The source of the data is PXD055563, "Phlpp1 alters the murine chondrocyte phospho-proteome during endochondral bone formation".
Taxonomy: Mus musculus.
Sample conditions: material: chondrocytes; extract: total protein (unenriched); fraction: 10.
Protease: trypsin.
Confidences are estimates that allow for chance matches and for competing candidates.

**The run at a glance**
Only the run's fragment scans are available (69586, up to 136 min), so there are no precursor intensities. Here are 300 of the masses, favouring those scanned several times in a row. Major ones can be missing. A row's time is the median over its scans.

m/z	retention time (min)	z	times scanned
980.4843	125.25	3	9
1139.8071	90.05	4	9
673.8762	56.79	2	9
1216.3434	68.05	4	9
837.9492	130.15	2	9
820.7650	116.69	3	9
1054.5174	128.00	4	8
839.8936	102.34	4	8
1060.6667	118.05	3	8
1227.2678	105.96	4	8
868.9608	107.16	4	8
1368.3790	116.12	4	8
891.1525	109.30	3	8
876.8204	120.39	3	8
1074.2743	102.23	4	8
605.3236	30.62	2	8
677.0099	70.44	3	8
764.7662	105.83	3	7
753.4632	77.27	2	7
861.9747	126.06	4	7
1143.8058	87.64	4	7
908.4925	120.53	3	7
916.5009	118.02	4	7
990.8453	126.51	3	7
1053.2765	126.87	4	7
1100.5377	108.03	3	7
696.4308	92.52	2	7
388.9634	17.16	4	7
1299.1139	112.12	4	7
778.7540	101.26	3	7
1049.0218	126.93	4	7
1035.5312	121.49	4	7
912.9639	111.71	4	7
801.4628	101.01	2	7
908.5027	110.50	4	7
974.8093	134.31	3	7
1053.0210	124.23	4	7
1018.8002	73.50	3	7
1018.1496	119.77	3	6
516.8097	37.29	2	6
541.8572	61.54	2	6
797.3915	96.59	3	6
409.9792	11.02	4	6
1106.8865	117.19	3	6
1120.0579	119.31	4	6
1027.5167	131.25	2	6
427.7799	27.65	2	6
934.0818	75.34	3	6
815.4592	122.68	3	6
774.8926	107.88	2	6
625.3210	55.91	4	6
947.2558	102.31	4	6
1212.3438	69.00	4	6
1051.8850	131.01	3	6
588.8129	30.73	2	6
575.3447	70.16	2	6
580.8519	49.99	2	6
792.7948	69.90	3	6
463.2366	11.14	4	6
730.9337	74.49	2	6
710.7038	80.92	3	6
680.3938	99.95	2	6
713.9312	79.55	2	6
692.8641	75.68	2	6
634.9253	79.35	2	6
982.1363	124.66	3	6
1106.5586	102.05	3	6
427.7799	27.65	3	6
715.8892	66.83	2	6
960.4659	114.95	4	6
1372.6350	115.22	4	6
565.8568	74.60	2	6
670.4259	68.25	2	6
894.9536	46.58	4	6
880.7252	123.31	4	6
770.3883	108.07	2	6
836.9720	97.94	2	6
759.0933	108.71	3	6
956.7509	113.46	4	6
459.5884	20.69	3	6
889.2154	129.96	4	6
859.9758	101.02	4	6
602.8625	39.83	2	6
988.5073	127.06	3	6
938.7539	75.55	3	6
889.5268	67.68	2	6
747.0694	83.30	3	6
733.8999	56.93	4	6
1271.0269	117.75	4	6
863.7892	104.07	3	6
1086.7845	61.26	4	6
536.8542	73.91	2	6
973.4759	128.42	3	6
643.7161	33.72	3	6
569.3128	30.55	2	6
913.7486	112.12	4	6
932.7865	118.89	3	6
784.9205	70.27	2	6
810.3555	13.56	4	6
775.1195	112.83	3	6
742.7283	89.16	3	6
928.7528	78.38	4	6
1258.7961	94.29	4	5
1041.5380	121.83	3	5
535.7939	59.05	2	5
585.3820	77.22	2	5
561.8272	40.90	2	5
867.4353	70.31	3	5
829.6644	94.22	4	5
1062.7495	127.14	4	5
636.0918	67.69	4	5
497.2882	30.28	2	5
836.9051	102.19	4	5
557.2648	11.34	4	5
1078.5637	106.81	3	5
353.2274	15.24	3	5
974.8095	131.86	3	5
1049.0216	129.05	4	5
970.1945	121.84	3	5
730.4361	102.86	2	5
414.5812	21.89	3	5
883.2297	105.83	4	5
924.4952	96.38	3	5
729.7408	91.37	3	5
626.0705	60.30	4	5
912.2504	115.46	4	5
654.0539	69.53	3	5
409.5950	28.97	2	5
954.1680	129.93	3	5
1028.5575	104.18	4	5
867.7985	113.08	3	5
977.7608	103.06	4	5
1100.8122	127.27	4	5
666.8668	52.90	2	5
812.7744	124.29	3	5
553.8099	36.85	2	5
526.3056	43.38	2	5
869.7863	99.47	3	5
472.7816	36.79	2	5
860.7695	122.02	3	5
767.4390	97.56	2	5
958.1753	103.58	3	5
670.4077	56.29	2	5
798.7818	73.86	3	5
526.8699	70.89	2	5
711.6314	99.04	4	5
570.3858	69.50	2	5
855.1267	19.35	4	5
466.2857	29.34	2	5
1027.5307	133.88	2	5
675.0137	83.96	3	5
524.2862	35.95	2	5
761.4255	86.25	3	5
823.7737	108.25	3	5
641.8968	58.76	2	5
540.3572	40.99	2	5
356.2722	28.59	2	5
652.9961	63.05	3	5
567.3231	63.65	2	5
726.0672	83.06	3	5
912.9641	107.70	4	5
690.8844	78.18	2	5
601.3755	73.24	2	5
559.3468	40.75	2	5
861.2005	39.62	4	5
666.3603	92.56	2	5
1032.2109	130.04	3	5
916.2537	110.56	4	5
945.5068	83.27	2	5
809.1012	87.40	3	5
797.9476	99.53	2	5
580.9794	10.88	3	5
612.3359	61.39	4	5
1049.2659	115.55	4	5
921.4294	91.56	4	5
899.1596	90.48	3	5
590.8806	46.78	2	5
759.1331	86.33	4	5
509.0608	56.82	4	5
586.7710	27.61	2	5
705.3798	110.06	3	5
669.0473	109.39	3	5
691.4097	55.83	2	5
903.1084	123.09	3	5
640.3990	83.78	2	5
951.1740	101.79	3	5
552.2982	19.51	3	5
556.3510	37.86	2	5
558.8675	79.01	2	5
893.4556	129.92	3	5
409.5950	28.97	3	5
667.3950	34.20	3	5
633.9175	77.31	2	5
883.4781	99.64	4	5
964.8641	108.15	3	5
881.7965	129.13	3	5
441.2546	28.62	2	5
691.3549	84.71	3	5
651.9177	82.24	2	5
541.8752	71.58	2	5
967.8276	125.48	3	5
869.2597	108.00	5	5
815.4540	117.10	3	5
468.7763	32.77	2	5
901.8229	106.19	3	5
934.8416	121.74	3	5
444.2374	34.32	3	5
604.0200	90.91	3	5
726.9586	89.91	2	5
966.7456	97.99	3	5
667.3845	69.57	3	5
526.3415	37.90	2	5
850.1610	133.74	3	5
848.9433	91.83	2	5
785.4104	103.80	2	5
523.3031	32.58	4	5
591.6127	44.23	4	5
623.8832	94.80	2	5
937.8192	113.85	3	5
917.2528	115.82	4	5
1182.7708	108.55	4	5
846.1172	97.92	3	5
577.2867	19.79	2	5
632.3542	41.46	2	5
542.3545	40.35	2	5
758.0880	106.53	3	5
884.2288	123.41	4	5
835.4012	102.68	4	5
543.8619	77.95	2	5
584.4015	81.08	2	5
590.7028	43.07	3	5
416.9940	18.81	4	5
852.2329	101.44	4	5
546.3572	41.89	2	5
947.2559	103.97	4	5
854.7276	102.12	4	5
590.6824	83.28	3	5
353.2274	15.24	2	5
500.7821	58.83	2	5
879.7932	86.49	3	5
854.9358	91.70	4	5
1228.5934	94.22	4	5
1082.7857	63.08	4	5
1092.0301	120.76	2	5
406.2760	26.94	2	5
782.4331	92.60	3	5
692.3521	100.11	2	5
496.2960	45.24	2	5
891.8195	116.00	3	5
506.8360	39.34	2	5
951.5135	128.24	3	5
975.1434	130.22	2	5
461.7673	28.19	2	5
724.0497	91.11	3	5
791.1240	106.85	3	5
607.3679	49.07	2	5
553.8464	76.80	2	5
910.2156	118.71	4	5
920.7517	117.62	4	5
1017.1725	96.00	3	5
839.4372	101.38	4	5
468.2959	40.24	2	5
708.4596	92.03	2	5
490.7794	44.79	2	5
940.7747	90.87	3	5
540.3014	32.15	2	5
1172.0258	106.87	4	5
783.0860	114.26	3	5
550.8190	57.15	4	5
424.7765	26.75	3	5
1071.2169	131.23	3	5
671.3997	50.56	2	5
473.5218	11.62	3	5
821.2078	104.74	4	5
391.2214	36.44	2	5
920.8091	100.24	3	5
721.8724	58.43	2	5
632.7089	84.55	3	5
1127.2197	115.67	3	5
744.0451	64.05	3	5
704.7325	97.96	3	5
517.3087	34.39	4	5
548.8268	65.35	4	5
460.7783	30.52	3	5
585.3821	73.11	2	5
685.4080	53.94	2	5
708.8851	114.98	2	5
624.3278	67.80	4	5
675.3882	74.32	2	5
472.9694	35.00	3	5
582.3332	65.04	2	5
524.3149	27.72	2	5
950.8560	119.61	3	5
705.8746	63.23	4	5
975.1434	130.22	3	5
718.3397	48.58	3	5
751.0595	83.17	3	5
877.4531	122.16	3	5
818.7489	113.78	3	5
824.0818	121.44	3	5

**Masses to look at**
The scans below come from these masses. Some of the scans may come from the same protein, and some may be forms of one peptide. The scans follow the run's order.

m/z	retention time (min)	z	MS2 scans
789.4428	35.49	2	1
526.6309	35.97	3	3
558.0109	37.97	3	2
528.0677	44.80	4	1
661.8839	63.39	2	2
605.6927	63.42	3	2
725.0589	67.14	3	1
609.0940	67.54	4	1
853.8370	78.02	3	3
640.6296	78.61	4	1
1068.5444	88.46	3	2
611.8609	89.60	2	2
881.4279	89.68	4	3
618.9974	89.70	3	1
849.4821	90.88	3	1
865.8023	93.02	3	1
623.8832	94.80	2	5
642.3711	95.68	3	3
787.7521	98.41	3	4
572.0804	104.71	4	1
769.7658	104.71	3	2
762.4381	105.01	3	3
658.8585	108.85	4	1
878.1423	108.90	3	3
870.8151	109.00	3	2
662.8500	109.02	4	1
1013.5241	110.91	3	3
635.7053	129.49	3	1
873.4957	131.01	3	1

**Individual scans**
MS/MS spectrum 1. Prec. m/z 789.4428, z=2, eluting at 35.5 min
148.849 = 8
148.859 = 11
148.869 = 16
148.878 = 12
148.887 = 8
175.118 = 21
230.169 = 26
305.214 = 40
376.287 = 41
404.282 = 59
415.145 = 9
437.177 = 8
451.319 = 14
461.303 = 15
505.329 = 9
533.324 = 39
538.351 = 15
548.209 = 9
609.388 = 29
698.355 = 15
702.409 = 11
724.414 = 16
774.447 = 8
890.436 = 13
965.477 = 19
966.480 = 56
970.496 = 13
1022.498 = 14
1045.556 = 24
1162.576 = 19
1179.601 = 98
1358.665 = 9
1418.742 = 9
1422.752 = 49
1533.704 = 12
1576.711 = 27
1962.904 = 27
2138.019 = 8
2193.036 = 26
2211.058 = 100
Ranked matches:
- [TMTpro]-VEPSHDASK[TMTpro] | 99%
Peak labels: 451.319: y1 +K[TMTpro], 538.351: y2 +S, 609.388: y3 +A, 724.414: y4 +D, 1045.556: y7 +PSH, 404.282: b1 +[TMTpro]-V, 533.324: b2 +E, 376.287: a1, 505.329: a2, 437.177: PSHD internal, 305.214: intact tag

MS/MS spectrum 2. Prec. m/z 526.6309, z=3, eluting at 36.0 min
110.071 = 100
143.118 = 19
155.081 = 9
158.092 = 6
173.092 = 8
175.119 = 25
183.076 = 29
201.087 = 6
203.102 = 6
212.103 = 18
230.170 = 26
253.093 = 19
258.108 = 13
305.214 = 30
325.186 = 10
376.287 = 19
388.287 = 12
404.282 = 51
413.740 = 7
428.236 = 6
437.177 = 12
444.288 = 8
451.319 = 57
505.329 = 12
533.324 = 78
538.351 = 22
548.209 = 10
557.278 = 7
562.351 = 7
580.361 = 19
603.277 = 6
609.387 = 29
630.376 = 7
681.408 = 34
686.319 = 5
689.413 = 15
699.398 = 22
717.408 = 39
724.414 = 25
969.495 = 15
Same neutral mass as scan 1, at another charge and at about the same time. The peaks in common include that scan's b1, b2, y1, y2, y3 and y4.
Ranked matches:
- [TMTpro]-VEPSHDASK[TMTpro] | 99%
Peak labels: 451.319: y1 +K[TMTpro], 538.351: y2 +S, 609.387: y3 +A, 724.414: y4 +D, 404.282: b1 +[TMTpro]-V, 533.324: b2 +E, 630.376: b3 +P, 717.408: b4 +S, 969.495: b6 +HD, 699.398: b4-H2O, 376.287: a1, 505.329: a2, 689.413: a4, 253.093: HD internal, 437.177: PSHD internal, 110.071: H immonium, 305.214: intact tag

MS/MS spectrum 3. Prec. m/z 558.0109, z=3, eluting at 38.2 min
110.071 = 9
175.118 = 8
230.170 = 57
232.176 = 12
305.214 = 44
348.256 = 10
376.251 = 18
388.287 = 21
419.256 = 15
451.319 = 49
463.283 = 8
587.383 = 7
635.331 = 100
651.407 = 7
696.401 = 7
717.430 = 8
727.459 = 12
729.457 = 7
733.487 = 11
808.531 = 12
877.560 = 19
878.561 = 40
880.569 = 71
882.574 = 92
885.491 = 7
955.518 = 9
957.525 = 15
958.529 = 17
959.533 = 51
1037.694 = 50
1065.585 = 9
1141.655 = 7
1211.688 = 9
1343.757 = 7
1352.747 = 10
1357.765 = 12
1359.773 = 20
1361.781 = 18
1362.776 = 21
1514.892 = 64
Ranked matches:
- [TMTpro]-ASGDPGK[TMTpro]K[TMTpro] | 95%
Peak labels: 451.319: y1 +K[TMTpro], 1037.694: y4 +PGK[TMTpro], 376.251: b1 +[TMTpro]-A, 463.283: b2 +S, 635.331: b4 +GD, 348.256: a1, 587.383: PGK[TMTpro] internal, 305.214: intact tag

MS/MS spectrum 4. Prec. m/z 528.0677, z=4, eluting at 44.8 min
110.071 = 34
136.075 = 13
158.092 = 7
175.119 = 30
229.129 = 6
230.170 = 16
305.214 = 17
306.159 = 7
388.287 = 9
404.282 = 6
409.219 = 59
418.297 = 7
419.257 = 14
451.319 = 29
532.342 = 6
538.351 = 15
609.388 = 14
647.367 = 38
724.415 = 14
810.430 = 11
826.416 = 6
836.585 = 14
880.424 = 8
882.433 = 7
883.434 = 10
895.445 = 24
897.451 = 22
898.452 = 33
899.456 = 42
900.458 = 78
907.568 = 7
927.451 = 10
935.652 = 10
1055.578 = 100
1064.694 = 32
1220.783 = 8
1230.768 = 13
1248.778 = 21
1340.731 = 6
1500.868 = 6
Against scan 1, this peptide measures about 531.37 Da heavier. The peaks in common include that scan's b1, y1, y2, y3 and y4. Shifted by that mass: that scan's b2 to 1064.694 (b4 here).
Ranked matches:
- [TMTpro]-VK[TMTpro]VEPSHDASK[TMTpro] | 99%
Peak labels: 451.319: y1 +K[TMTpro], 538.351: y2 +S, 609.388: y3 +A, 724.415: y4 +D, 404.282: b1 +[TMTpro]-V, 836.585: b2 +K[TMTpro], 935.652: b3 +V, 1064.694: b4 +E, 1248.778: b6 +PS, 1500.868: b8 +HD, 1230.768: b6-H2O, 1220.783: a6, 110.071: H immonium, 305.214: intact tag

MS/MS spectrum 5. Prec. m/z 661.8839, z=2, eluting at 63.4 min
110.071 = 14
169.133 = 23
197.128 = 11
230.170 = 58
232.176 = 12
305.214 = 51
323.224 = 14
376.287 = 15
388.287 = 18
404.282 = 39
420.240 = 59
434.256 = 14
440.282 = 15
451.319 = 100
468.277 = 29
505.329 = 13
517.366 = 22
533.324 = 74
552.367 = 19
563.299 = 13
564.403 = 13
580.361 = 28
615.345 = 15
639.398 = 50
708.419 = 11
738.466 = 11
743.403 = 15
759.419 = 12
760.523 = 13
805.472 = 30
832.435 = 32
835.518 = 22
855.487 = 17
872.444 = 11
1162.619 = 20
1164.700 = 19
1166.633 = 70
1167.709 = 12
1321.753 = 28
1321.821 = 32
Ranked matches: no reliable match

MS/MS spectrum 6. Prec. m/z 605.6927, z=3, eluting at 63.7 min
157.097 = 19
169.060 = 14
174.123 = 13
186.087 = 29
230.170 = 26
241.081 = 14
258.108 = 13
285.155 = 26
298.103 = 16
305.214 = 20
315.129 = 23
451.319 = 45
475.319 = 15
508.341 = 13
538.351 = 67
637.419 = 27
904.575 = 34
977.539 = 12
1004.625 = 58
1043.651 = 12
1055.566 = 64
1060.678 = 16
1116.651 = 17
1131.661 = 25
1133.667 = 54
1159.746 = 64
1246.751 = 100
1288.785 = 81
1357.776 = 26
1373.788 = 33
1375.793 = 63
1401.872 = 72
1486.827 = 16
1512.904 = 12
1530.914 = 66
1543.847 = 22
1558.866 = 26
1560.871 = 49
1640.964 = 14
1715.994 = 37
Ranked matches:
- VGQEIEVRPGIVSK[TMTpro] | 99%
Peak labels: 451.319: y1 +K[TMTpro], 538.351: y2 +S, 637.419: y3 +V, 904.575: y6 +PGI, 1060.678: y7 +R, 1159.746: y8 +V, 1288.785: y9 +E, 1401.872: y10 +I, 1530.914: y11 +E, 1715.994: y13 +GQ, 157.097: b2 +VG, 285.155: b3 +Q, 1043.651: y7-NH3, 1512.904: y11-H2O, 1640.964: y12-H2O, 186.087: GQ internal, 258.108: QE internal, 315.129: GQE internal, 305.214: intact tag

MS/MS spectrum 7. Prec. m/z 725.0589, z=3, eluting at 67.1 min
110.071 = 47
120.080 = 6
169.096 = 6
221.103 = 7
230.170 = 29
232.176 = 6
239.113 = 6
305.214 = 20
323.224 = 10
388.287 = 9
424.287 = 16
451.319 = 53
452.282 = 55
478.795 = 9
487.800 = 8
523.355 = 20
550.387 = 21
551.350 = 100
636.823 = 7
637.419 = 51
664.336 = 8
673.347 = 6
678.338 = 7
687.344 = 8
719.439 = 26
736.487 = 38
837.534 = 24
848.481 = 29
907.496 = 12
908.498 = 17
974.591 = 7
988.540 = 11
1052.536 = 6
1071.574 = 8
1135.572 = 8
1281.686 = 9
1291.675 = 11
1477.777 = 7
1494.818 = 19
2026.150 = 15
Ranked matches:
- [TMTpro]-FVPAEM[Oxidation]GM[Oxidation]HTVSVK[TMTpro] | 99%
Peak labels: 451.319: y1 +K[TMTpro], 550.387: y2 +V, 637.419: y3 +S, 736.487: y4 +V, 837.534: y5 +T, 974.591: y6 +H, 487.800: y6^2, 452.282: b1 +[TMTpro]-F, 551.350: b2 +V, 719.439: b4 +PA, 848.481: b5 +E, 1052.536: b7 +M[Oxidation]G, 478.795: y6-H2O^2, 988.540: b7-CH4SO, 1135.572: b8-CH4SO, 424.287: a1, 523.355: a2, 169.096: PA internal, 221.103: HT-H2O internal, 239.113: HT internal, 110.071: H immonium, 120.080: F immonium, 305.214: intact tag

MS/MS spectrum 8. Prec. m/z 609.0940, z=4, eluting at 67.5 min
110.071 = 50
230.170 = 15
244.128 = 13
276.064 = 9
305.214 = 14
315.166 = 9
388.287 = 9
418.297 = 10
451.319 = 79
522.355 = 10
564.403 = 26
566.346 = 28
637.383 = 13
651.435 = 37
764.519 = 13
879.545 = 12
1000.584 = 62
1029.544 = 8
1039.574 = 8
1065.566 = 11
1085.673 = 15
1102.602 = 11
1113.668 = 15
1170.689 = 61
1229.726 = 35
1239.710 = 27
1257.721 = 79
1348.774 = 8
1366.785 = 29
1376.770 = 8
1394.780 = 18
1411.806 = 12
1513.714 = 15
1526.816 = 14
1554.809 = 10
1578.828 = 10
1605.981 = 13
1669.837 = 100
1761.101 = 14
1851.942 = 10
Ranked matches:
- [TMTpro]-RAPSVANIGSHC[Carbamidomethyl]DLSLK[TMTpro] | 99%
Peak labels: 451.319: y1 +K[TMTpro], 564.403: y2 +L, 651.435: y3 +S, 764.519: y4 +L, 879.545: y5 +D, 1039.574: y6 +C[Carbamidomethyl], 1000.584: b7, 1113.668: b8 +I, 1170.689: b9 +G, 1257.721: b10 +S, 1394.780: b11 +H, 1554.809: b12 +C[Carbamidomethyl], 1669.837: b13 +D, 1239.710: b10-H2O, 1376.770: b11-H2O, 1851.942: b15-H2O, 1085.673: a8, 1229.726: a10, 1366.785: a11, 1526.816: a12, 276.064: C[Carbamidomethyl]D internal, 110.071: H immonium, 305.214: intact tag

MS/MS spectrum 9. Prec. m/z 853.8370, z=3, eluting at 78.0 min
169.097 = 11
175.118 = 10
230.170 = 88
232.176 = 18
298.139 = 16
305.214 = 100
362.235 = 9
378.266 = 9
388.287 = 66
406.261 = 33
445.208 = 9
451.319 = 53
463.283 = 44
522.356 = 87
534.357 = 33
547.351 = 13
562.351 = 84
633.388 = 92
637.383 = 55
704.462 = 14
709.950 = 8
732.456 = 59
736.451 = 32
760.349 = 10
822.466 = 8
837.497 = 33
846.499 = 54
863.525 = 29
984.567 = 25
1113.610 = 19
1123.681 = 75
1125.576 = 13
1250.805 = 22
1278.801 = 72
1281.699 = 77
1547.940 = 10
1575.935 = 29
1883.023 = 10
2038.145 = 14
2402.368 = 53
Ranked matches:
- [TMTpro]-TGVAVNK[TMTpro]PAEFTVDAK[TMTpro] | 99%
Peak labels: 451.319: y1 +K[TMTpro], 522.356: y2 +A, 637.383: y3 +D, 736.451: y4 +V, 837.497: y5 +T, 984.567: y6 +F, 1113.610: y7 +E, 1281.699: y9 +PA, 406.261: b1 +[TMTpro]-T, 463.283: b2 +G, 562.351: b3 +V, 633.388: b4 +A, 732.456: b5 +V, 846.499: b6 +N, 1278.801: b7 +K[TMTpro], 1575.935: b10 +PAE, 2038.145: b14, 378.266: a1, 534.357: a3, 704.462: a5, 1250.805: a7, 1547.940: a10, 169.097: PA internal, 298.139: PAE internal, 445.208: PAEF internal, 547.351: NK[TMTpro] internal, 305.214: intact tag

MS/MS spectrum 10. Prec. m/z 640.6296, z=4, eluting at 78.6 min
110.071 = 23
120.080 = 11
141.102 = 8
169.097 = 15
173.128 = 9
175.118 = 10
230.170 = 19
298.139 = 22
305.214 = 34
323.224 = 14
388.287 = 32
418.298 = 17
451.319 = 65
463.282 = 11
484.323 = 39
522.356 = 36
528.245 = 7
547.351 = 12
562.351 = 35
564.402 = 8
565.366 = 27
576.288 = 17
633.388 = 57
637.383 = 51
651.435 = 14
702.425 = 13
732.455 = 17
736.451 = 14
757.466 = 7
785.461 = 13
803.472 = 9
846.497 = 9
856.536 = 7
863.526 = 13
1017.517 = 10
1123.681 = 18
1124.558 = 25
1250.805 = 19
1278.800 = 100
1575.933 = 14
The same neutral mass as scan 9, in a different charge state. Shared peaks include scan 9's b5, b6, b7, b10, y1, y2, y3 and y4.
Ranked matches:
- [TMTpro]-TGVAVNK[TMTpro]PAEFTVDAK[TMTpro] | 99%
Peak labels: 451.319: y1 +K[TMTpro], 522.356: y2 +A, 637.383: y3 +D, 736.451: y4 +V, 463.282: b2 +[TMTpro]-TG, 562.351: b3 +V, 633.388: b4 +A, 732.455: b5 +V, 846.497: b6 +N, 1278.800: b7 +K[TMTpro], 1575.933: b10 +PAE, 1250.805: a7, 141.102: PA-CO internal, 169.097: PA internal, 298.139: PAE internal, 547.351: NK[TMTpro] internal, 120.080: F immonium, 305.214: intact tag

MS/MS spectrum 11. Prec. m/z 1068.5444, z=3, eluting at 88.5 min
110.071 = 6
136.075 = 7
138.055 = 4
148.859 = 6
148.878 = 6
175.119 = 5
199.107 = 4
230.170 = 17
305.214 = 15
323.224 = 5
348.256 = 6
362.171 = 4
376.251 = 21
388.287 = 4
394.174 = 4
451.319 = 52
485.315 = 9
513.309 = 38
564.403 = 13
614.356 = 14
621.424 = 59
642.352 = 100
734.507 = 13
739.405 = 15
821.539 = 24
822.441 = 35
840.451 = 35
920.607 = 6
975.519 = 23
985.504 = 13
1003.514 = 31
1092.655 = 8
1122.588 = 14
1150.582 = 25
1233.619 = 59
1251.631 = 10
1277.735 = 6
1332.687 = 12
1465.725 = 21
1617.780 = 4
Ranked matches:
- [TMTpro]-AHEPTYFTVDC[Carbamidomethyl]TEAGQGDVSIGIK[TMTpro] | 99%
Peak labels: 451.319: y1 +K[TMTpro], 564.403: y2 +I, 621.424: y3 +G, 734.507: y4 +I, 821.539: y5 +S, 920.607: y6 +V, 1092.655: y8 +GD, 1277.735: y10 +GQ, 376.251: b1 +[TMTpro]-A, 513.309: b2 +H, 642.352: b3 +E, 739.405: b4 +P, 840.451: b5 +T, 1003.514: b6 +Y, 1150.582: b7 +F, 1251.631: b8 +T, 1465.725: b10 +VD, 822.441: b5-H2O, 985.504: b6-H2O, 1233.619: b8-H2O, 1332.687: b9-H2O, 348.256: a1, 485.315: a2, 614.356: a3, 975.519: a6, 1122.588: a7, 199.107: PT internal, 362.171: PTY internal, 110.071: H immonium, 136.075: Y immonium, 305.214: intact tag

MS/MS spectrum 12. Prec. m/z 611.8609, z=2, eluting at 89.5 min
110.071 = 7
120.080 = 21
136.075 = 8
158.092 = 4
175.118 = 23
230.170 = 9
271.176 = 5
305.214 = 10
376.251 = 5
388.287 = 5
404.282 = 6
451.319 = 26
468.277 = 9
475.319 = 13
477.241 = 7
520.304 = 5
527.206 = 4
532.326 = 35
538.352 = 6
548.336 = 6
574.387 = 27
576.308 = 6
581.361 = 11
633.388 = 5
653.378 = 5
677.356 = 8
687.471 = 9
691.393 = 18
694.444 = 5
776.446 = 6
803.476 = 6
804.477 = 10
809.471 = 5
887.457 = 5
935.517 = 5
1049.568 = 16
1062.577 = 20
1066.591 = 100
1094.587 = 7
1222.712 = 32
Ranked matches:
- [TMTpro]-ASLDLMIR | 99%
Peak labels: 175.118: y1 +R, 532.326: y4 +LMI, 376.251: b1 +[TMTpro]-A, 691.393: b4 +SLD, 804.477: b5 +L, 935.517: b6 +M, 158.092: y1-NH3, 271.176: y2-NH3, 1222.712: precursor, 305.214: intact tag

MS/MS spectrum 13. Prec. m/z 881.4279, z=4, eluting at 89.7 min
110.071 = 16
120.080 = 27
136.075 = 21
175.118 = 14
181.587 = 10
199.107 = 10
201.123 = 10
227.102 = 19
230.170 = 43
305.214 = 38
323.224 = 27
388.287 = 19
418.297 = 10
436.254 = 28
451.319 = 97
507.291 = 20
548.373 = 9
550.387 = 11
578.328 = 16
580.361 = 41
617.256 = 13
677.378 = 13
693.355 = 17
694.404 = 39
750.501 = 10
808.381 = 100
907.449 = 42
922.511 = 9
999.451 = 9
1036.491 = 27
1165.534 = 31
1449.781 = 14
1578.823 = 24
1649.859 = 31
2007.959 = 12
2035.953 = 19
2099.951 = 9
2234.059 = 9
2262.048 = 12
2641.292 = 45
Ranked matches:
- [TMTpro]-MAADDVEEYM[Oxidation]IERPEPEFQDLNEK[TMTpro] | 99%
Peak labels: 451.319: y1 +K[TMTpro], 580.361: y2 +E, 694.404: y3 +N, 922.511: y5 +DL, 436.254: b1 +[TMTpro]-M, 507.291: b2 +A, 578.328: b3 +A, 693.355: b4 +D, 808.381: b5 +D, 907.449: b6 +V, 1036.491: b7 +E, 1165.534: b8 +E, 2099.951: b15, 677.378: y3-NH3, 2035.953: b15-CH4SO, 2262.048: b17-CH4SO, 199.107: PE-CO internal, 227.102: PE internal, 617.256: PEFQD internal, 120.080: F immonium, 136.075: Y immonium, 305.214: intact tag

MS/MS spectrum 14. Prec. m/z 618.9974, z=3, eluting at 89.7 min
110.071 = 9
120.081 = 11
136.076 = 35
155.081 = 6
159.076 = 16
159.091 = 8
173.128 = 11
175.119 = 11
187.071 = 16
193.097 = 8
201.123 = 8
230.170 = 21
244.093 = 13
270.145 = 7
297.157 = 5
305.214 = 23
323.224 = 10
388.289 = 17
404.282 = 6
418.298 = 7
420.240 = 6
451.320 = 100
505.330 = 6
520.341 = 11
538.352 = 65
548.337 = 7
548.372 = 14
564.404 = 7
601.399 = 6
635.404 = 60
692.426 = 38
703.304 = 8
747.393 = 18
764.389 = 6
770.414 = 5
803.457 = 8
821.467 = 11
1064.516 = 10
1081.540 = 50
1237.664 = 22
Ranked matches:
- DAGYGGLSLSIEGPSK[TMTpro] | 90%
Peak labels: 451.320: y1 +K[TMTpro], 538.352: y2 +S, 635.404: y3 +P, 692.426: y4 +G, 821.467: y5 +E, 187.071: b2 +DA, 244.093: b3 +G, 520.341: y2-H2O, 803.457: y5-H2O, 703.304: b8-H2O, 159.076: a2, 155.081: GP internal, 173.128: LS-CO internal, 201.123: LS internal, 136.076: Y immonium, 305.214: intact tag

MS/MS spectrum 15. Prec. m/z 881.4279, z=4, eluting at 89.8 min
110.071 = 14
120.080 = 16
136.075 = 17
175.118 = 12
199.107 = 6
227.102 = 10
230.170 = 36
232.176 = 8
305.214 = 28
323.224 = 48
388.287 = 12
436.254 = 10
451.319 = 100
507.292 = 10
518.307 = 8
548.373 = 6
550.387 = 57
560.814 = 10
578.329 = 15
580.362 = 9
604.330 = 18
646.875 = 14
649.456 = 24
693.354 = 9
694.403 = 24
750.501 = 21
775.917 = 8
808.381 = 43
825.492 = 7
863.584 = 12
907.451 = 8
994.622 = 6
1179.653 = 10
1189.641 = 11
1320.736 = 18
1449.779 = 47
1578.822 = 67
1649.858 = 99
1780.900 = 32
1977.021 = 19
The same precursor as scan 13 and at about the same time. The peaks in common include that scan's b2, b3, b4, b5, b6, y1, y2 and y3.
Ranked matches:
- [TMTpro]-MAADDVEEYM[Oxidation]IERPEPEFQDLNEK[TMTpro] | 90%
Peak labels: 451.319: y1 +K[TMTpro], 580.362: y2 +E, 694.403: y3 +N, 436.254: b1 +[TMTpro]-M, 507.292: b2 +A, 578.329: b3 +A, 693.354: b4 +D, 808.381: b5 +D, 907.451: b6 +V, 120.080: F immonium, 136.075: Y immonium, 305.214: intact tag

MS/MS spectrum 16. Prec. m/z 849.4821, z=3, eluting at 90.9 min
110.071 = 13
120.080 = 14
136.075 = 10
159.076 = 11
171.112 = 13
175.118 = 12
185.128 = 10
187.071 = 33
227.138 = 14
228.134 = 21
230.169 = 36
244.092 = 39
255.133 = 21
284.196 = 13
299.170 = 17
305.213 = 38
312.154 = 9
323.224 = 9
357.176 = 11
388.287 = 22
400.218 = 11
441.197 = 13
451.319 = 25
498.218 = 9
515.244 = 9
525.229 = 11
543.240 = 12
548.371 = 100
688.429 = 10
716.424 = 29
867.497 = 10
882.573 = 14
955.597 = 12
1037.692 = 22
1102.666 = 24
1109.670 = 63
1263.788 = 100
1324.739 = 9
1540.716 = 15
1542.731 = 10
Ranked matches:
- DAGEGLLAVQITDPEGK[TMTpro]PK[TMTpro] | 90%
Peak labels: 451.319: y1 +K[TMTpro], 548.371: y2 +P, 1037.692: y4 +GK[TMTpro], 1263.788: y6 +PE, 187.071: b2 +DA, 244.092: b3 +G, 543.240: b6 +EGL, 525.229: b6-H2O, 159.076: a2, 515.244: a6, 171.112: GL internal, 185.128: LA internal, 228.134: VQ internal, 284.196: GLL internal, 299.170: AVQ internal, 357.176: GEGL internal, 716.424: PEGK[TMTpro] internal, 305.213: intact tag

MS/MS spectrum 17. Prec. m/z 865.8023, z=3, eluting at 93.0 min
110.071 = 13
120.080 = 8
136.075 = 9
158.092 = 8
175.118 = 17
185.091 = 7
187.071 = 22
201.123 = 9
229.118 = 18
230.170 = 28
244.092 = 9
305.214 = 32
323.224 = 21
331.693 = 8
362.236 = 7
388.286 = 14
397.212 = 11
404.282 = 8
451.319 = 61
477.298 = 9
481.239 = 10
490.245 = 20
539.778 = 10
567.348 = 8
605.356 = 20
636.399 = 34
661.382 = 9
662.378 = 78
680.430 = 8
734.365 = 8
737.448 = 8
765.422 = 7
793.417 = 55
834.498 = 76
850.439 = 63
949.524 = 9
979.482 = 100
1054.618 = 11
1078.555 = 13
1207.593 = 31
Ranked matches:
- [TMTpro]-TAGAGMGEVEVVIQDPTGQK[TMTpro] | 99%
Peak labels: 451.319: y1 +K[TMTpro], 636.399: y3 +GQ, 737.448: y4 +T, 834.498: y5 +P, 949.524: y6 +D, 477.298: b2 +[TMTpro]-TA, 605.356: b4 +GA, 662.378: b5 +G, 793.417: b6 +M, 850.439: b7 +G, 979.482: b8 +E, 1078.555: b9 +V, 1207.593: b10 +E, 765.422: a6, 187.071: GE internal, 201.123: EV-CO internal, 229.118: EV internal, 244.092: QD internal, 305.214: intact tag

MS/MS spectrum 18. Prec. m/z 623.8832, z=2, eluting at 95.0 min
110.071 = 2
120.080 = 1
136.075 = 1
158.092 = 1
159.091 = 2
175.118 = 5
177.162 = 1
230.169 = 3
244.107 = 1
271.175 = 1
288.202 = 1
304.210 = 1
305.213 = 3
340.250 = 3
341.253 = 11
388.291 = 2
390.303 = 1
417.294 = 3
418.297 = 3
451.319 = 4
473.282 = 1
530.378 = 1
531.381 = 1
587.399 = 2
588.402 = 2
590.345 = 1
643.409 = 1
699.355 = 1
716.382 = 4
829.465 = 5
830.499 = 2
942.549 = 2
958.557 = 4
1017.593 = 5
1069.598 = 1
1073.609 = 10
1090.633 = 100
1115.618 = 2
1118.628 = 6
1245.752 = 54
Ranked matches:
- [TMTpro]-LIGWGQIR | 90%
Peak labels: 175.118: y1 +R, 288.202: y2 +I, 473.282: y4 +GQ, 716.382: y6 +GW, 829.465: y7 +I, 418.297: b1 +[TMTpro]-L, 531.381: b2 +I, 588.402: b3 +G, 158.092: y1-NH3, 271.175: y2-NH3, 699.355: y6-NH3, 390.303: a1, 159.091: W immonium, 305.213: intact tag

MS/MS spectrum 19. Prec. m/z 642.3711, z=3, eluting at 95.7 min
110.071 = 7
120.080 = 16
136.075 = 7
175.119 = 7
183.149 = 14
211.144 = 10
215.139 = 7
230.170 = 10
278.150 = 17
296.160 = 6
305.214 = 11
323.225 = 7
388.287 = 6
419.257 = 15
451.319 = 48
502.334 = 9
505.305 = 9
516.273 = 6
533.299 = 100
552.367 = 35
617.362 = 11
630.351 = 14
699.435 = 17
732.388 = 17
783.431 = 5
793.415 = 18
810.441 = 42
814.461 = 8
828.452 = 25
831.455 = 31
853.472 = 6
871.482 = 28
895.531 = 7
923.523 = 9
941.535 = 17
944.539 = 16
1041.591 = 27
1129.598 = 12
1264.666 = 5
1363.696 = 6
Ranked matches:
- [TMTpro]-NNPPTLIGDFTK[TMTpro] | 99%
Peak labels: 451.319: y1 +K[TMTpro], 552.367: y2 +T, 699.435: y3 +F, 814.461: y4 +D, 871.482: y5 +G, 419.257: b1 +[TMTpro]-N, 533.299: b2 +N, 630.351: b3 +P, 828.452: b5 +PT, 941.535: b6 +L, 853.472: y5-H2O, 516.273: b2-NH3, 810.441: b5-H2O, 923.523: b6-H2O, 505.305: a2, 215.139: TL internal, 278.150: PPT-H2O internal, 296.160: PPT internal, 120.080: F immonium, 305.214: intact tag

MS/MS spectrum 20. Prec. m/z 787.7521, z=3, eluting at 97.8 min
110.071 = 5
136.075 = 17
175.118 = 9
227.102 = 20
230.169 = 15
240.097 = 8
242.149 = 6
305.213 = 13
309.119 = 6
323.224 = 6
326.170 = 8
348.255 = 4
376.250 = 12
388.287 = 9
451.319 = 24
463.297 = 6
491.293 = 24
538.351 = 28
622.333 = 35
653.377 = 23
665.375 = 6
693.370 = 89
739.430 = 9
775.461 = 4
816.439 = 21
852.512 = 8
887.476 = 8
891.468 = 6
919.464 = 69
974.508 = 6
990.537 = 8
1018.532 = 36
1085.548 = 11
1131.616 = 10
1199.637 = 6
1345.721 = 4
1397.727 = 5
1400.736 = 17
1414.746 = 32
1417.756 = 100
Ranked matches:
- [TMTpro]-WMAPEVIQQSAYDSK[TMTpro] | 99%
Peak labels: 451.319: y1 +K[TMTpro], 538.351: y2 +S, 653.377: y3 +D, 816.439: y4 +Y, 887.476: y5 +A, 974.508: y6 +S, 491.293: b1 +[TMTpro]-W, 622.333: b2 +M, 693.370: b3 +A, 919.464: b5 +PE, 1018.532: b6 +V, 1131.616: b7 +I, 1085.548: y7-NH3, 463.297: a1, 665.375: a3, 891.468: a5, 990.537: a6, 227.102: PE internal, 242.149: IQ internal, 326.170: PEV internal, 136.075: Y immonium, 305.213: intact tag

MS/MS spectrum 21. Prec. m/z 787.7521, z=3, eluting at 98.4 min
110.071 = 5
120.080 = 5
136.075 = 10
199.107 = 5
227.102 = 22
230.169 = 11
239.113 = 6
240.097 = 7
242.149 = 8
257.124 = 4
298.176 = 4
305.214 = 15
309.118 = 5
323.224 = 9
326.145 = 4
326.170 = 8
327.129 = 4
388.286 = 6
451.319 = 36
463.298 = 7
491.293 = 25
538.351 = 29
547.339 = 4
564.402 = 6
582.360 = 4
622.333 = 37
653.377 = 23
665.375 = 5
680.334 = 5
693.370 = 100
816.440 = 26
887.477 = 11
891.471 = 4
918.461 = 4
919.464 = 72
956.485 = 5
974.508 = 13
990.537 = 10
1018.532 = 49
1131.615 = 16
Same precursor as scan 20. Recurring here: scan 20's b6, b7, y1, y2, y3, y4, y5 and y6.
Ranked matches:
- [TMTpro]-WMAPEVIQQSAYDSK[TMTpro] | 99%
Peak labels: 451.319: y1 +K[TMTpro], 538.351: y2 +S, 653.377: y3 +D, 816.440: y4 +Y, 887.477: y5 +A, 974.508: y6 +S, 491.293: b1 +[TMTpro]-W, 622.333: b2 +M, 693.370: b3 +A, 919.464: b5 +PE, 1018.532: b6 +V, 1131.615: b7 +I, 463.298: a1, 665.375: a3, 891.471: a5, 990.537: a6, 199.107: PE-CO internal, 227.102: PE internal, 242.149: IQ internal, 257.124: QQ internal, 326.170: PEV internal, 136.075: Y immonium, 305.214: intact tag

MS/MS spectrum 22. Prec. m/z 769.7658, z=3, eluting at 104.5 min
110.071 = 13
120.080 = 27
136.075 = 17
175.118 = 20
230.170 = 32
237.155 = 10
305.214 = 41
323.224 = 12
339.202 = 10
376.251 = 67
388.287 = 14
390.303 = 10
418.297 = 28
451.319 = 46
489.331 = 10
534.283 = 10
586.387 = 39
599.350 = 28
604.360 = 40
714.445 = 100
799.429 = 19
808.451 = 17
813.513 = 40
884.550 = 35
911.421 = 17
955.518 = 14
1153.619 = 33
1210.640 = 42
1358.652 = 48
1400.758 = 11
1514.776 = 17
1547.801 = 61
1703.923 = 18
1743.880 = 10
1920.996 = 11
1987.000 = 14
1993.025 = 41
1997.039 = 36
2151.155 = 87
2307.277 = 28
Ranked matches:
- [TMTpro]-LADFGVAGQLTDTQIK[TMTpro] plus a sodium ion in place of a proton (+21.982 Da), site not determined | 90%
Peak labels: 451.319: y1 +K[TMTpro], 1400.758: y10, 1703.923: y13 +FGV, 418.297: b1 +[TMTpro]-L, 489.331: b2 +A, 604.360: b3 +D, 808.451: b5 +FG, 1514.776: b12, 1743.880: b14 +TQ, 390.303: a1, 2307.277: precursor, 120.080: F immonium, 305.214: intact tag

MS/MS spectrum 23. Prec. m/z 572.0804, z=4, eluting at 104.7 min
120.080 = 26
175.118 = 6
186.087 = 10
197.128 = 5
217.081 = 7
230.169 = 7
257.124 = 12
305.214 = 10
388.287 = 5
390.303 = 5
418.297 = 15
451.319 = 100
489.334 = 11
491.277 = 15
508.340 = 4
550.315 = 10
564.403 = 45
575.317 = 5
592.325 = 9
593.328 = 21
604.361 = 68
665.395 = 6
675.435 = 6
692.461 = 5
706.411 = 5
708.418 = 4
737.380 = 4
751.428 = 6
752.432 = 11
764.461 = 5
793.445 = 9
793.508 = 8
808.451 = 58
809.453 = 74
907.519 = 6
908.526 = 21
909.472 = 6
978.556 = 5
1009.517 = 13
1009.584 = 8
Compared with scan 22, the neutral mass is about 21.98 Da lighter. The peaks in common include that scan's b1, b2, b3, b5 and y1.
Ranked matches:
- [TMTpro]-LADFGVAGQLTDTQIK[TMTpro] | 99%
Peak labels: 451.319: y1 +K[TMTpro], 564.403: y2 +I, 692.461: y3 +Q, 793.508: y4 +T, 1009.584: y6 +TD, 418.297: b1 +[TMTpro]-L, 489.334: b2 +A, 604.361: b3 +D, 751.428: b4 +F, 808.451: b5 +G, 907.519: b6 +V, 978.556: b7 +A, 675.435: y3-NH3, 390.303: a1, 186.087: GQ internal, 217.081: TD internal, 257.124: AGQ internal, 120.080: F immonium, 305.214: intact tag

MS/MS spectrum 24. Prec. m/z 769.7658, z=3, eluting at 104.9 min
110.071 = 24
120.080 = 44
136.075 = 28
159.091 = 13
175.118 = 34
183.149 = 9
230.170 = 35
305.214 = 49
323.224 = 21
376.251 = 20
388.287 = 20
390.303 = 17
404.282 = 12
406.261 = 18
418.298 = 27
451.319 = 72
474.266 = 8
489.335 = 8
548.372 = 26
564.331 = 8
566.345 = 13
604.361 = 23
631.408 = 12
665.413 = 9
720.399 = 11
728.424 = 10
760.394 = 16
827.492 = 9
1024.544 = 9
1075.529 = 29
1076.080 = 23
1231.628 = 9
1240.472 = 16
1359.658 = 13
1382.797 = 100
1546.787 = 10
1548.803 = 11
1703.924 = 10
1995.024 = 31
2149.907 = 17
Ranked matches:
- [TMTpro]-LADFGVAGQLTDTQIK[TMTpro] + a sodium ion in place of a proton (+21.982 Da) (site open) | 25%
Peak labels: 451.319: y1 +K[TMTpro], 1703.924: y13, 418.298: b1 +[TMTpro]-L, 489.335: b2 +A, 604.361: b3 +D, 390.303: a1, 120.080: F immonium, 305.214: intact tag

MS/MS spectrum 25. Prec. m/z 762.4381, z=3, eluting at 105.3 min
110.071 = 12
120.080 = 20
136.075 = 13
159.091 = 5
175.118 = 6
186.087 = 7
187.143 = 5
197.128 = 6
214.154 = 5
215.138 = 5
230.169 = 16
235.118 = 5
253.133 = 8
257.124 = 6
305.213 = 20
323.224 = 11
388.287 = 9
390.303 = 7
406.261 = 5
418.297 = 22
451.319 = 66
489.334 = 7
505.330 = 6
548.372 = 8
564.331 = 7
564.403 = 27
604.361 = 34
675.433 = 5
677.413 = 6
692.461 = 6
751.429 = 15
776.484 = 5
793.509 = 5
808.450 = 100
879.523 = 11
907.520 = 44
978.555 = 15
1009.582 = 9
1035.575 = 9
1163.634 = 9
The same neutral mass as scan 23, at another charge. Shared peaks include that scan's b5, b6, b7, y1, y2, y3, y4 and y6.
Ranked matches:
- [TMTpro]-LADFGVAGQLTDTQIK[TMTpro] | 99%
Peak labels: 451.319: y1 +K[TMTpro], 564.403: y2 +I, 692.461: y3 +Q, 793.509: y4 +T, 1009.582: y6 +TD, 418.297: b1 +[TMTpro]-L, 489.334: b2 +A, 604.361: b3 +D, 751.429: b4 +F, 808.450: b5 +G, 907.520: b6 +V, 978.555: b7 +A, 1035.575: b8 +G, 1163.634: b9 +Q, 675.433: y3-NH3, 776.484: y4-NH3, 390.303: a1, 879.523: a6, 186.087: GQ internal, 187.143: LT-CO internal, 197.128: LT-H2O internal, 215.138: LT internal, 257.124: AGQ internal, 120.080: F immonium, 305.213: intact tag

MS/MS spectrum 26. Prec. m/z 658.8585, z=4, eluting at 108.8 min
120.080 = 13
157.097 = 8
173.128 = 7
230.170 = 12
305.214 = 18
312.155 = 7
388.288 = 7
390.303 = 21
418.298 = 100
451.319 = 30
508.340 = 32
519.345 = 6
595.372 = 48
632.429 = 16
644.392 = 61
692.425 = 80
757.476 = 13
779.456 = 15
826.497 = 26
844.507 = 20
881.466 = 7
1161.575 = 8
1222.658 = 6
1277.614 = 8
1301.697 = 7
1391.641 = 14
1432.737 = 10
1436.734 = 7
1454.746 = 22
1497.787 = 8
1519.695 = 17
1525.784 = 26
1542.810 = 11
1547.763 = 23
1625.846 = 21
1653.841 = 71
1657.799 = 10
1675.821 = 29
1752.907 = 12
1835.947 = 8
Ranked matches:
- [TMTpro]-IPEISIQDMTAQVTSPSGK[TMTpro] plus a sodium ion in place of a proton (+21.982 Da), site not determined | 90%
Peak labels: 451.319: y1 +K[TMTpro], 508.340: y2 +G, 595.372: y3 +S, 692.425: y4 +P, 779.456: y5 +S, 1547.763: y12, 1675.821: y13 +Q, 418.298: b1 +[TMTpro]-I, 644.392: b3 +PE, 757.476: b4 +I, 844.507: b5 +S, 1222.658: b8 +IQD[Cation:Na], 1454.746: b10 +MT, 1525.784: b11 +A, 1653.841: b12 +Q, 1752.907: b13 +V, 1657.799: y13-H2O, 826.497: b5-H2O, 1436.734: b10-H2O, 1835.947: b14-H2O, 390.303: a1, 1497.787: a11, 1625.846: a12, 305.214: intact tag

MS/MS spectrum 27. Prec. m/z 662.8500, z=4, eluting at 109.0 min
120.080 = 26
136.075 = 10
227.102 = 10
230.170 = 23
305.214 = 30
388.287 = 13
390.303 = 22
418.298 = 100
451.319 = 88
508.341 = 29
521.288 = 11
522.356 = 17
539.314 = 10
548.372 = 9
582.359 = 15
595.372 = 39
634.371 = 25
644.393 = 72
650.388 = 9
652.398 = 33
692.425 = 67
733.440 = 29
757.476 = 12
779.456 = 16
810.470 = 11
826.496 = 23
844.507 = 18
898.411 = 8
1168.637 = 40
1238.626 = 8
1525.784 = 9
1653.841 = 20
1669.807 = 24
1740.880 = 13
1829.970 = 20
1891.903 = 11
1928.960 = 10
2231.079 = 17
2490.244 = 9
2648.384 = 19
Ranked matches: unidentified

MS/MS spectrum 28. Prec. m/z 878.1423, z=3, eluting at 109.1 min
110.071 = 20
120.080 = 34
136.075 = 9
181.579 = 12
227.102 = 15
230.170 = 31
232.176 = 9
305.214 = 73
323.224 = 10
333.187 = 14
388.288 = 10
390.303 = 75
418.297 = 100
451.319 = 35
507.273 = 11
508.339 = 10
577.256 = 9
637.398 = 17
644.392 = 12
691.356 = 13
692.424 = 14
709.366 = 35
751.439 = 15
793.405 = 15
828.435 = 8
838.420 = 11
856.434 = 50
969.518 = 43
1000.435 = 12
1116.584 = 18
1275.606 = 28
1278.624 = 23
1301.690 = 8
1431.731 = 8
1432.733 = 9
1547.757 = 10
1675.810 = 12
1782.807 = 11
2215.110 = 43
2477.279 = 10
The same neutral mass and time as scan 26, whose b3, y2, y4, y12 and y13 recur. So it is probably the same peptide, although on its own this scan gives no match.
Ranked matches: none found

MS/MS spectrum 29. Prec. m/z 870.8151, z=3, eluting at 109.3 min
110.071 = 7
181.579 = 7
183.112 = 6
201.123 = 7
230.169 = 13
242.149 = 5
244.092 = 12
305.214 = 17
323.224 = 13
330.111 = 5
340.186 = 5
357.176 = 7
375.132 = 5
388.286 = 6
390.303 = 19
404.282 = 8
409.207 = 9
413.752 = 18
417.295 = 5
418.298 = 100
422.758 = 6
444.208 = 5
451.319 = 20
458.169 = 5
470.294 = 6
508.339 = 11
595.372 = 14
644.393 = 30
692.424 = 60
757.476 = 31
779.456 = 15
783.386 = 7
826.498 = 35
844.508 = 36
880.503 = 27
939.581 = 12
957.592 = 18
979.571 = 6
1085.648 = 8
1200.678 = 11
Against scan 26, this peptide measures about 21.98 Da lighter. The peaks in common include that scan's b3, b4, b5, y1, y2, y3, y4 and y5. Shifted by that mass: that scan's b8 to 1200.678.
Ranked matches:
- [TMTpro]-IPEISIQDMTAQVTSPSGK[TMTpro] | 99%
Peak labels: 451.319: y1 +K[TMTpro], 508.339: y2 +G, 595.372: y3 +S, 692.424: y4 +P, 779.456: y5 +S, 880.503: y6 +T, 979.571: y7 +V, 418.298: b1 +[TMTpro]-I, 644.393: b3 +PE, 757.476: b4 +I, 844.508: b5 +S, 957.592: b6 +I, 1085.648: b7 +Q, 1200.678: b8 +D, 826.498: b5-H2O, 939.581: b6-H2O, 390.303: a1, 183.112: IS-H2O internal, 201.123: IS internal, 242.149: IQ internal, 244.092: QD internal, 340.186: PEI internal, 357.176: IQD internal, 375.132: QDM internal, 444.208: SIQD internal, 305.214: intact tag

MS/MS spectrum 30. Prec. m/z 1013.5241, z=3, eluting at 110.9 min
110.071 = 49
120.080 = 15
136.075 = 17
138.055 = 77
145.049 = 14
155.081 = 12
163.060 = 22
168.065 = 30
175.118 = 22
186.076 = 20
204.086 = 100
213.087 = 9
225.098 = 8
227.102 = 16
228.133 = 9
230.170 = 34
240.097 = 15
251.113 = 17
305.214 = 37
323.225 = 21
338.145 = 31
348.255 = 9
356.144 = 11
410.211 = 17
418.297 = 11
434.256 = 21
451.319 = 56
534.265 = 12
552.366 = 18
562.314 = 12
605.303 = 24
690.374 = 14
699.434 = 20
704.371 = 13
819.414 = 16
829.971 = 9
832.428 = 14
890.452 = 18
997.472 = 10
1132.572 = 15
Ranked matches:
- [Acetyl]-AHSPVAVQVPGMQNNIADPEELFTK[TMTpro] | 90%
Peak labels: 451.319: y1 +K[TMTpro], 552.366: y2 +T, 699.434: y3 +F, 251.113: b2 +[Acetyl]-AH, 338.145: b3 +S, 534.265: b5 +PV, 605.303: b6 +A, 704.371: b7 +V, 832.428: b8 +Q, 356.144: PEE internal, 110.071: H immonium, 120.080: F immonium, 305.214: intact tag

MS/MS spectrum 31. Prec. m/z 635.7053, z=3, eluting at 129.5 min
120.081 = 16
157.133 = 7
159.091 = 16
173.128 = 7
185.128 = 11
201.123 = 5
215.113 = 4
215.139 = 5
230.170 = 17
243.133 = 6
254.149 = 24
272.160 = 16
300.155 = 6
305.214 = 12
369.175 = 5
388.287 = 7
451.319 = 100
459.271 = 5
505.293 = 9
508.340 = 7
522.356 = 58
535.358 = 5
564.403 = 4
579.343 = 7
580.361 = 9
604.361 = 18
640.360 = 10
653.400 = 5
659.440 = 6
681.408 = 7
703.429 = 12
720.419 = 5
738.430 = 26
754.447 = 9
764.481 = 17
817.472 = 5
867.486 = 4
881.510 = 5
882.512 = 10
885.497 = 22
Ranked matches:
- ADIWSLGITAIELAK[TMTpro] | 80%
Peak labels: 451.319: y1 +K[TMTpro], 522.356: y2 +A, 764.481: y4 +EL, 300.155: b3 +ADI, 272.160: a3, 157.133: AI-CO internal, 173.128: SL-CO internal, 185.128: AI internal, 201.123: SL internal, 215.139: IT internal, 243.133: IE internal, 159.091: W immonium, 305.214: intact tag

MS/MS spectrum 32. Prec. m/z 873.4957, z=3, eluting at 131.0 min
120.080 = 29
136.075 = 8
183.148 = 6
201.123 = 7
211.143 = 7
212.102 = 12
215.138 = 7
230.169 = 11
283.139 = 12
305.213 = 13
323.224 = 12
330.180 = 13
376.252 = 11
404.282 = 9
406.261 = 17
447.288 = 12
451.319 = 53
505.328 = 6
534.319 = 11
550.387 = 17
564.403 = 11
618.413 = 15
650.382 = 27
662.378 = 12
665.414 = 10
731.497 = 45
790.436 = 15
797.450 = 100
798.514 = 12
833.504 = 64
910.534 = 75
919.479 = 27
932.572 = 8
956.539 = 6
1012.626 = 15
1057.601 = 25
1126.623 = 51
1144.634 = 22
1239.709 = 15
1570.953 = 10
Ranked matches:
- [TMTpro]-TPFFIFSLAESAAVPADVK[TMTpro] | 99%
Peak labels: 451.319: y1 +K[TMTpro], 550.387: y2 +V, 665.414: y3 +D, 833.504: y5 +PA, 932.572: y6 +V, 406.261: b1 +[TMTpro]-T, 650.382: b3 +PF, 797.450: b4 +F, 910.534: b5 +I, 1057.601: b6 +F, 1144.634: b7 +S, 1126.623: b7-H2O, 1239.709: b8-H2O, 201.123: SL internal, 120.080: F immonium, 305.213: intact tag

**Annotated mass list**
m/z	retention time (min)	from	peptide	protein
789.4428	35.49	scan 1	[TMTpro]-VEPSHDASK[TMTpro]	Flna
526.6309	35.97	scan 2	[TMTpro]-VEPSHDASK[TMTpro]	Flna
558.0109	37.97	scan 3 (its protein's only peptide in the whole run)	[TMTpro]-ASGDPGK[TMTpro]K[TMTpro]	Sp1 (rests on one peptide)
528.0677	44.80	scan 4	[TMTpro]-VK[TMTpro]VEPSHDASK[TMTpro]	Flna
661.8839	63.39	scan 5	not assigned	-
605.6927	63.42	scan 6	VGQEIEVRPGIVSK[TMTpro]	Eif2s3x (or a close relative)
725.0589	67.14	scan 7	[TMTpro]-FVPAEM[Oxidation]GM[Oxidation]HTVSVK[TMTpro]	Flna
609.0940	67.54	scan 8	[TMTpro]-RAPSVANIGSHC[Carbamidomethyl]DLSLK[TMTpro]	Flna
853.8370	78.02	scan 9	[TMTpro]-TGVAVNK[TMTpro]PAEFTVDAK[TMTpro]	Flna
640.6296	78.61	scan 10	[TMTpro]-TGVAVNK[TMTpro]PAEFTVDAK[TMTpro]	Flna
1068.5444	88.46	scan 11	[TMTpro]-AHEPTYFTVDC[Carbamidomethyl]TEAGQGDVSIGIK[TMTpro]	Flna
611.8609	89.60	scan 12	[TMTpro]-ASLDLMIR	Wapl
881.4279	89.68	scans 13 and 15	[TMTpro]-MAADDVEEYM[Oxidation]IERPEPEFQDLNEK[TMTpro]	Pdcd10
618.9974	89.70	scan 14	DAGYGGLSLSIEGPSK[TMTpro]	Flna
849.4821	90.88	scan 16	DAGEGLLAVQITDPEGK[TMTpro]PK[TMTpro]	Flna
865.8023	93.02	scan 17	[TMTpro]-TAGAGMGEVEVVIQDPTGQK[TMTpro]	Flna
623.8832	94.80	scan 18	[TMTpro]-LIGWGQIR	Eif2s3x (or a close relative)
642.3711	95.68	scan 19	[TMTpro]-NNPPTLIGDFTK[TMTpro]	Stk26
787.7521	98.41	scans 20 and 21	[TMTpro]-WMAPEVIQQSAYDSK[TMTpro]	Stk26
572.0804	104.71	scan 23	[TMTpro]-LADFGVAGQLTDTQIK[TMTpro]	Stk26 (or a close relative)
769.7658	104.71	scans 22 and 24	[TMTpro]-LADFGVAGQLTDTQIK[TMTpro] with a sodium ion in place of a proton (+21.982 Da); the site is not settled	Stk26 (or a close relative)
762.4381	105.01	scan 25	[TMTpro]-LADFGVAGQLTDTQIK[TMTpro]	Stk26 (or a close relative)
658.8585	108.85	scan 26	[TMTpro]-IPEISIQDMTAQVTSPSGK[TMTpro] with a sodium ion in place of a proton (+21.982 Da) (unlocalised)	Flna
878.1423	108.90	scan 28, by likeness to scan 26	[TMTpro]-IPEISIQDMTAQVTSPSGK[TMTpro] with a sodium ion in place of a proton (+21.982 Da) (unlocalised)	Flna
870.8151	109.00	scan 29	[TMTpro]-IPEISIQDMTAQVTSPSGK[TMTpro]	Flna
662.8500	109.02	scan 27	not assigned	-
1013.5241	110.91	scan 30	[Acetyl]-AHSPVAVQVPGMQNNIADPEELFTK[TMTpro]	Stk26
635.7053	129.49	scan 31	ADIWSLGITAIELAK[TMTpro] (uncertain)	Stk26 (or a close relative), if the peptide is right
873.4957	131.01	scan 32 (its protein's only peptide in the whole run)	[TMTpro]-TPFFIFSLAESAAVPADVK[TMTpro]	Tmem260 (rests on one peptide)

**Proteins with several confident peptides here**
- Scans 1, 2, 4, 7, 8, 9, 10, 11, 14, 16, 17, 26 and 29: 10 peptides of Filamin-A (Flna, Q8BTM8). These scans cover residues 408-427, 685-700, 786-809, 864-874, 1574-1592, 2074-2089, 2149-2184 and 2202-2215 of its 2647 residues.
- Scans 6 and 18: 2 peptides of Eukaryotic translation initiation factor 2 subunit 3, X-linked (Eif2s3x, Q9Z0N1). These scans cover residues 290-303 and 453-460 of its 472 residues. Each could also come from a close relative.
- Scans 19, 20, 21, 22, 23, 25 and 30: 4 peptides of Serine/threonine-protein kinase 26 (Stk26, Q99JT2). These scans cover residues 2-26, 160-175, 185-199 and 234-245 of its 416 residues. 1 of the peptides could also come from a close relative. Scans 24 and 31 may belong here too.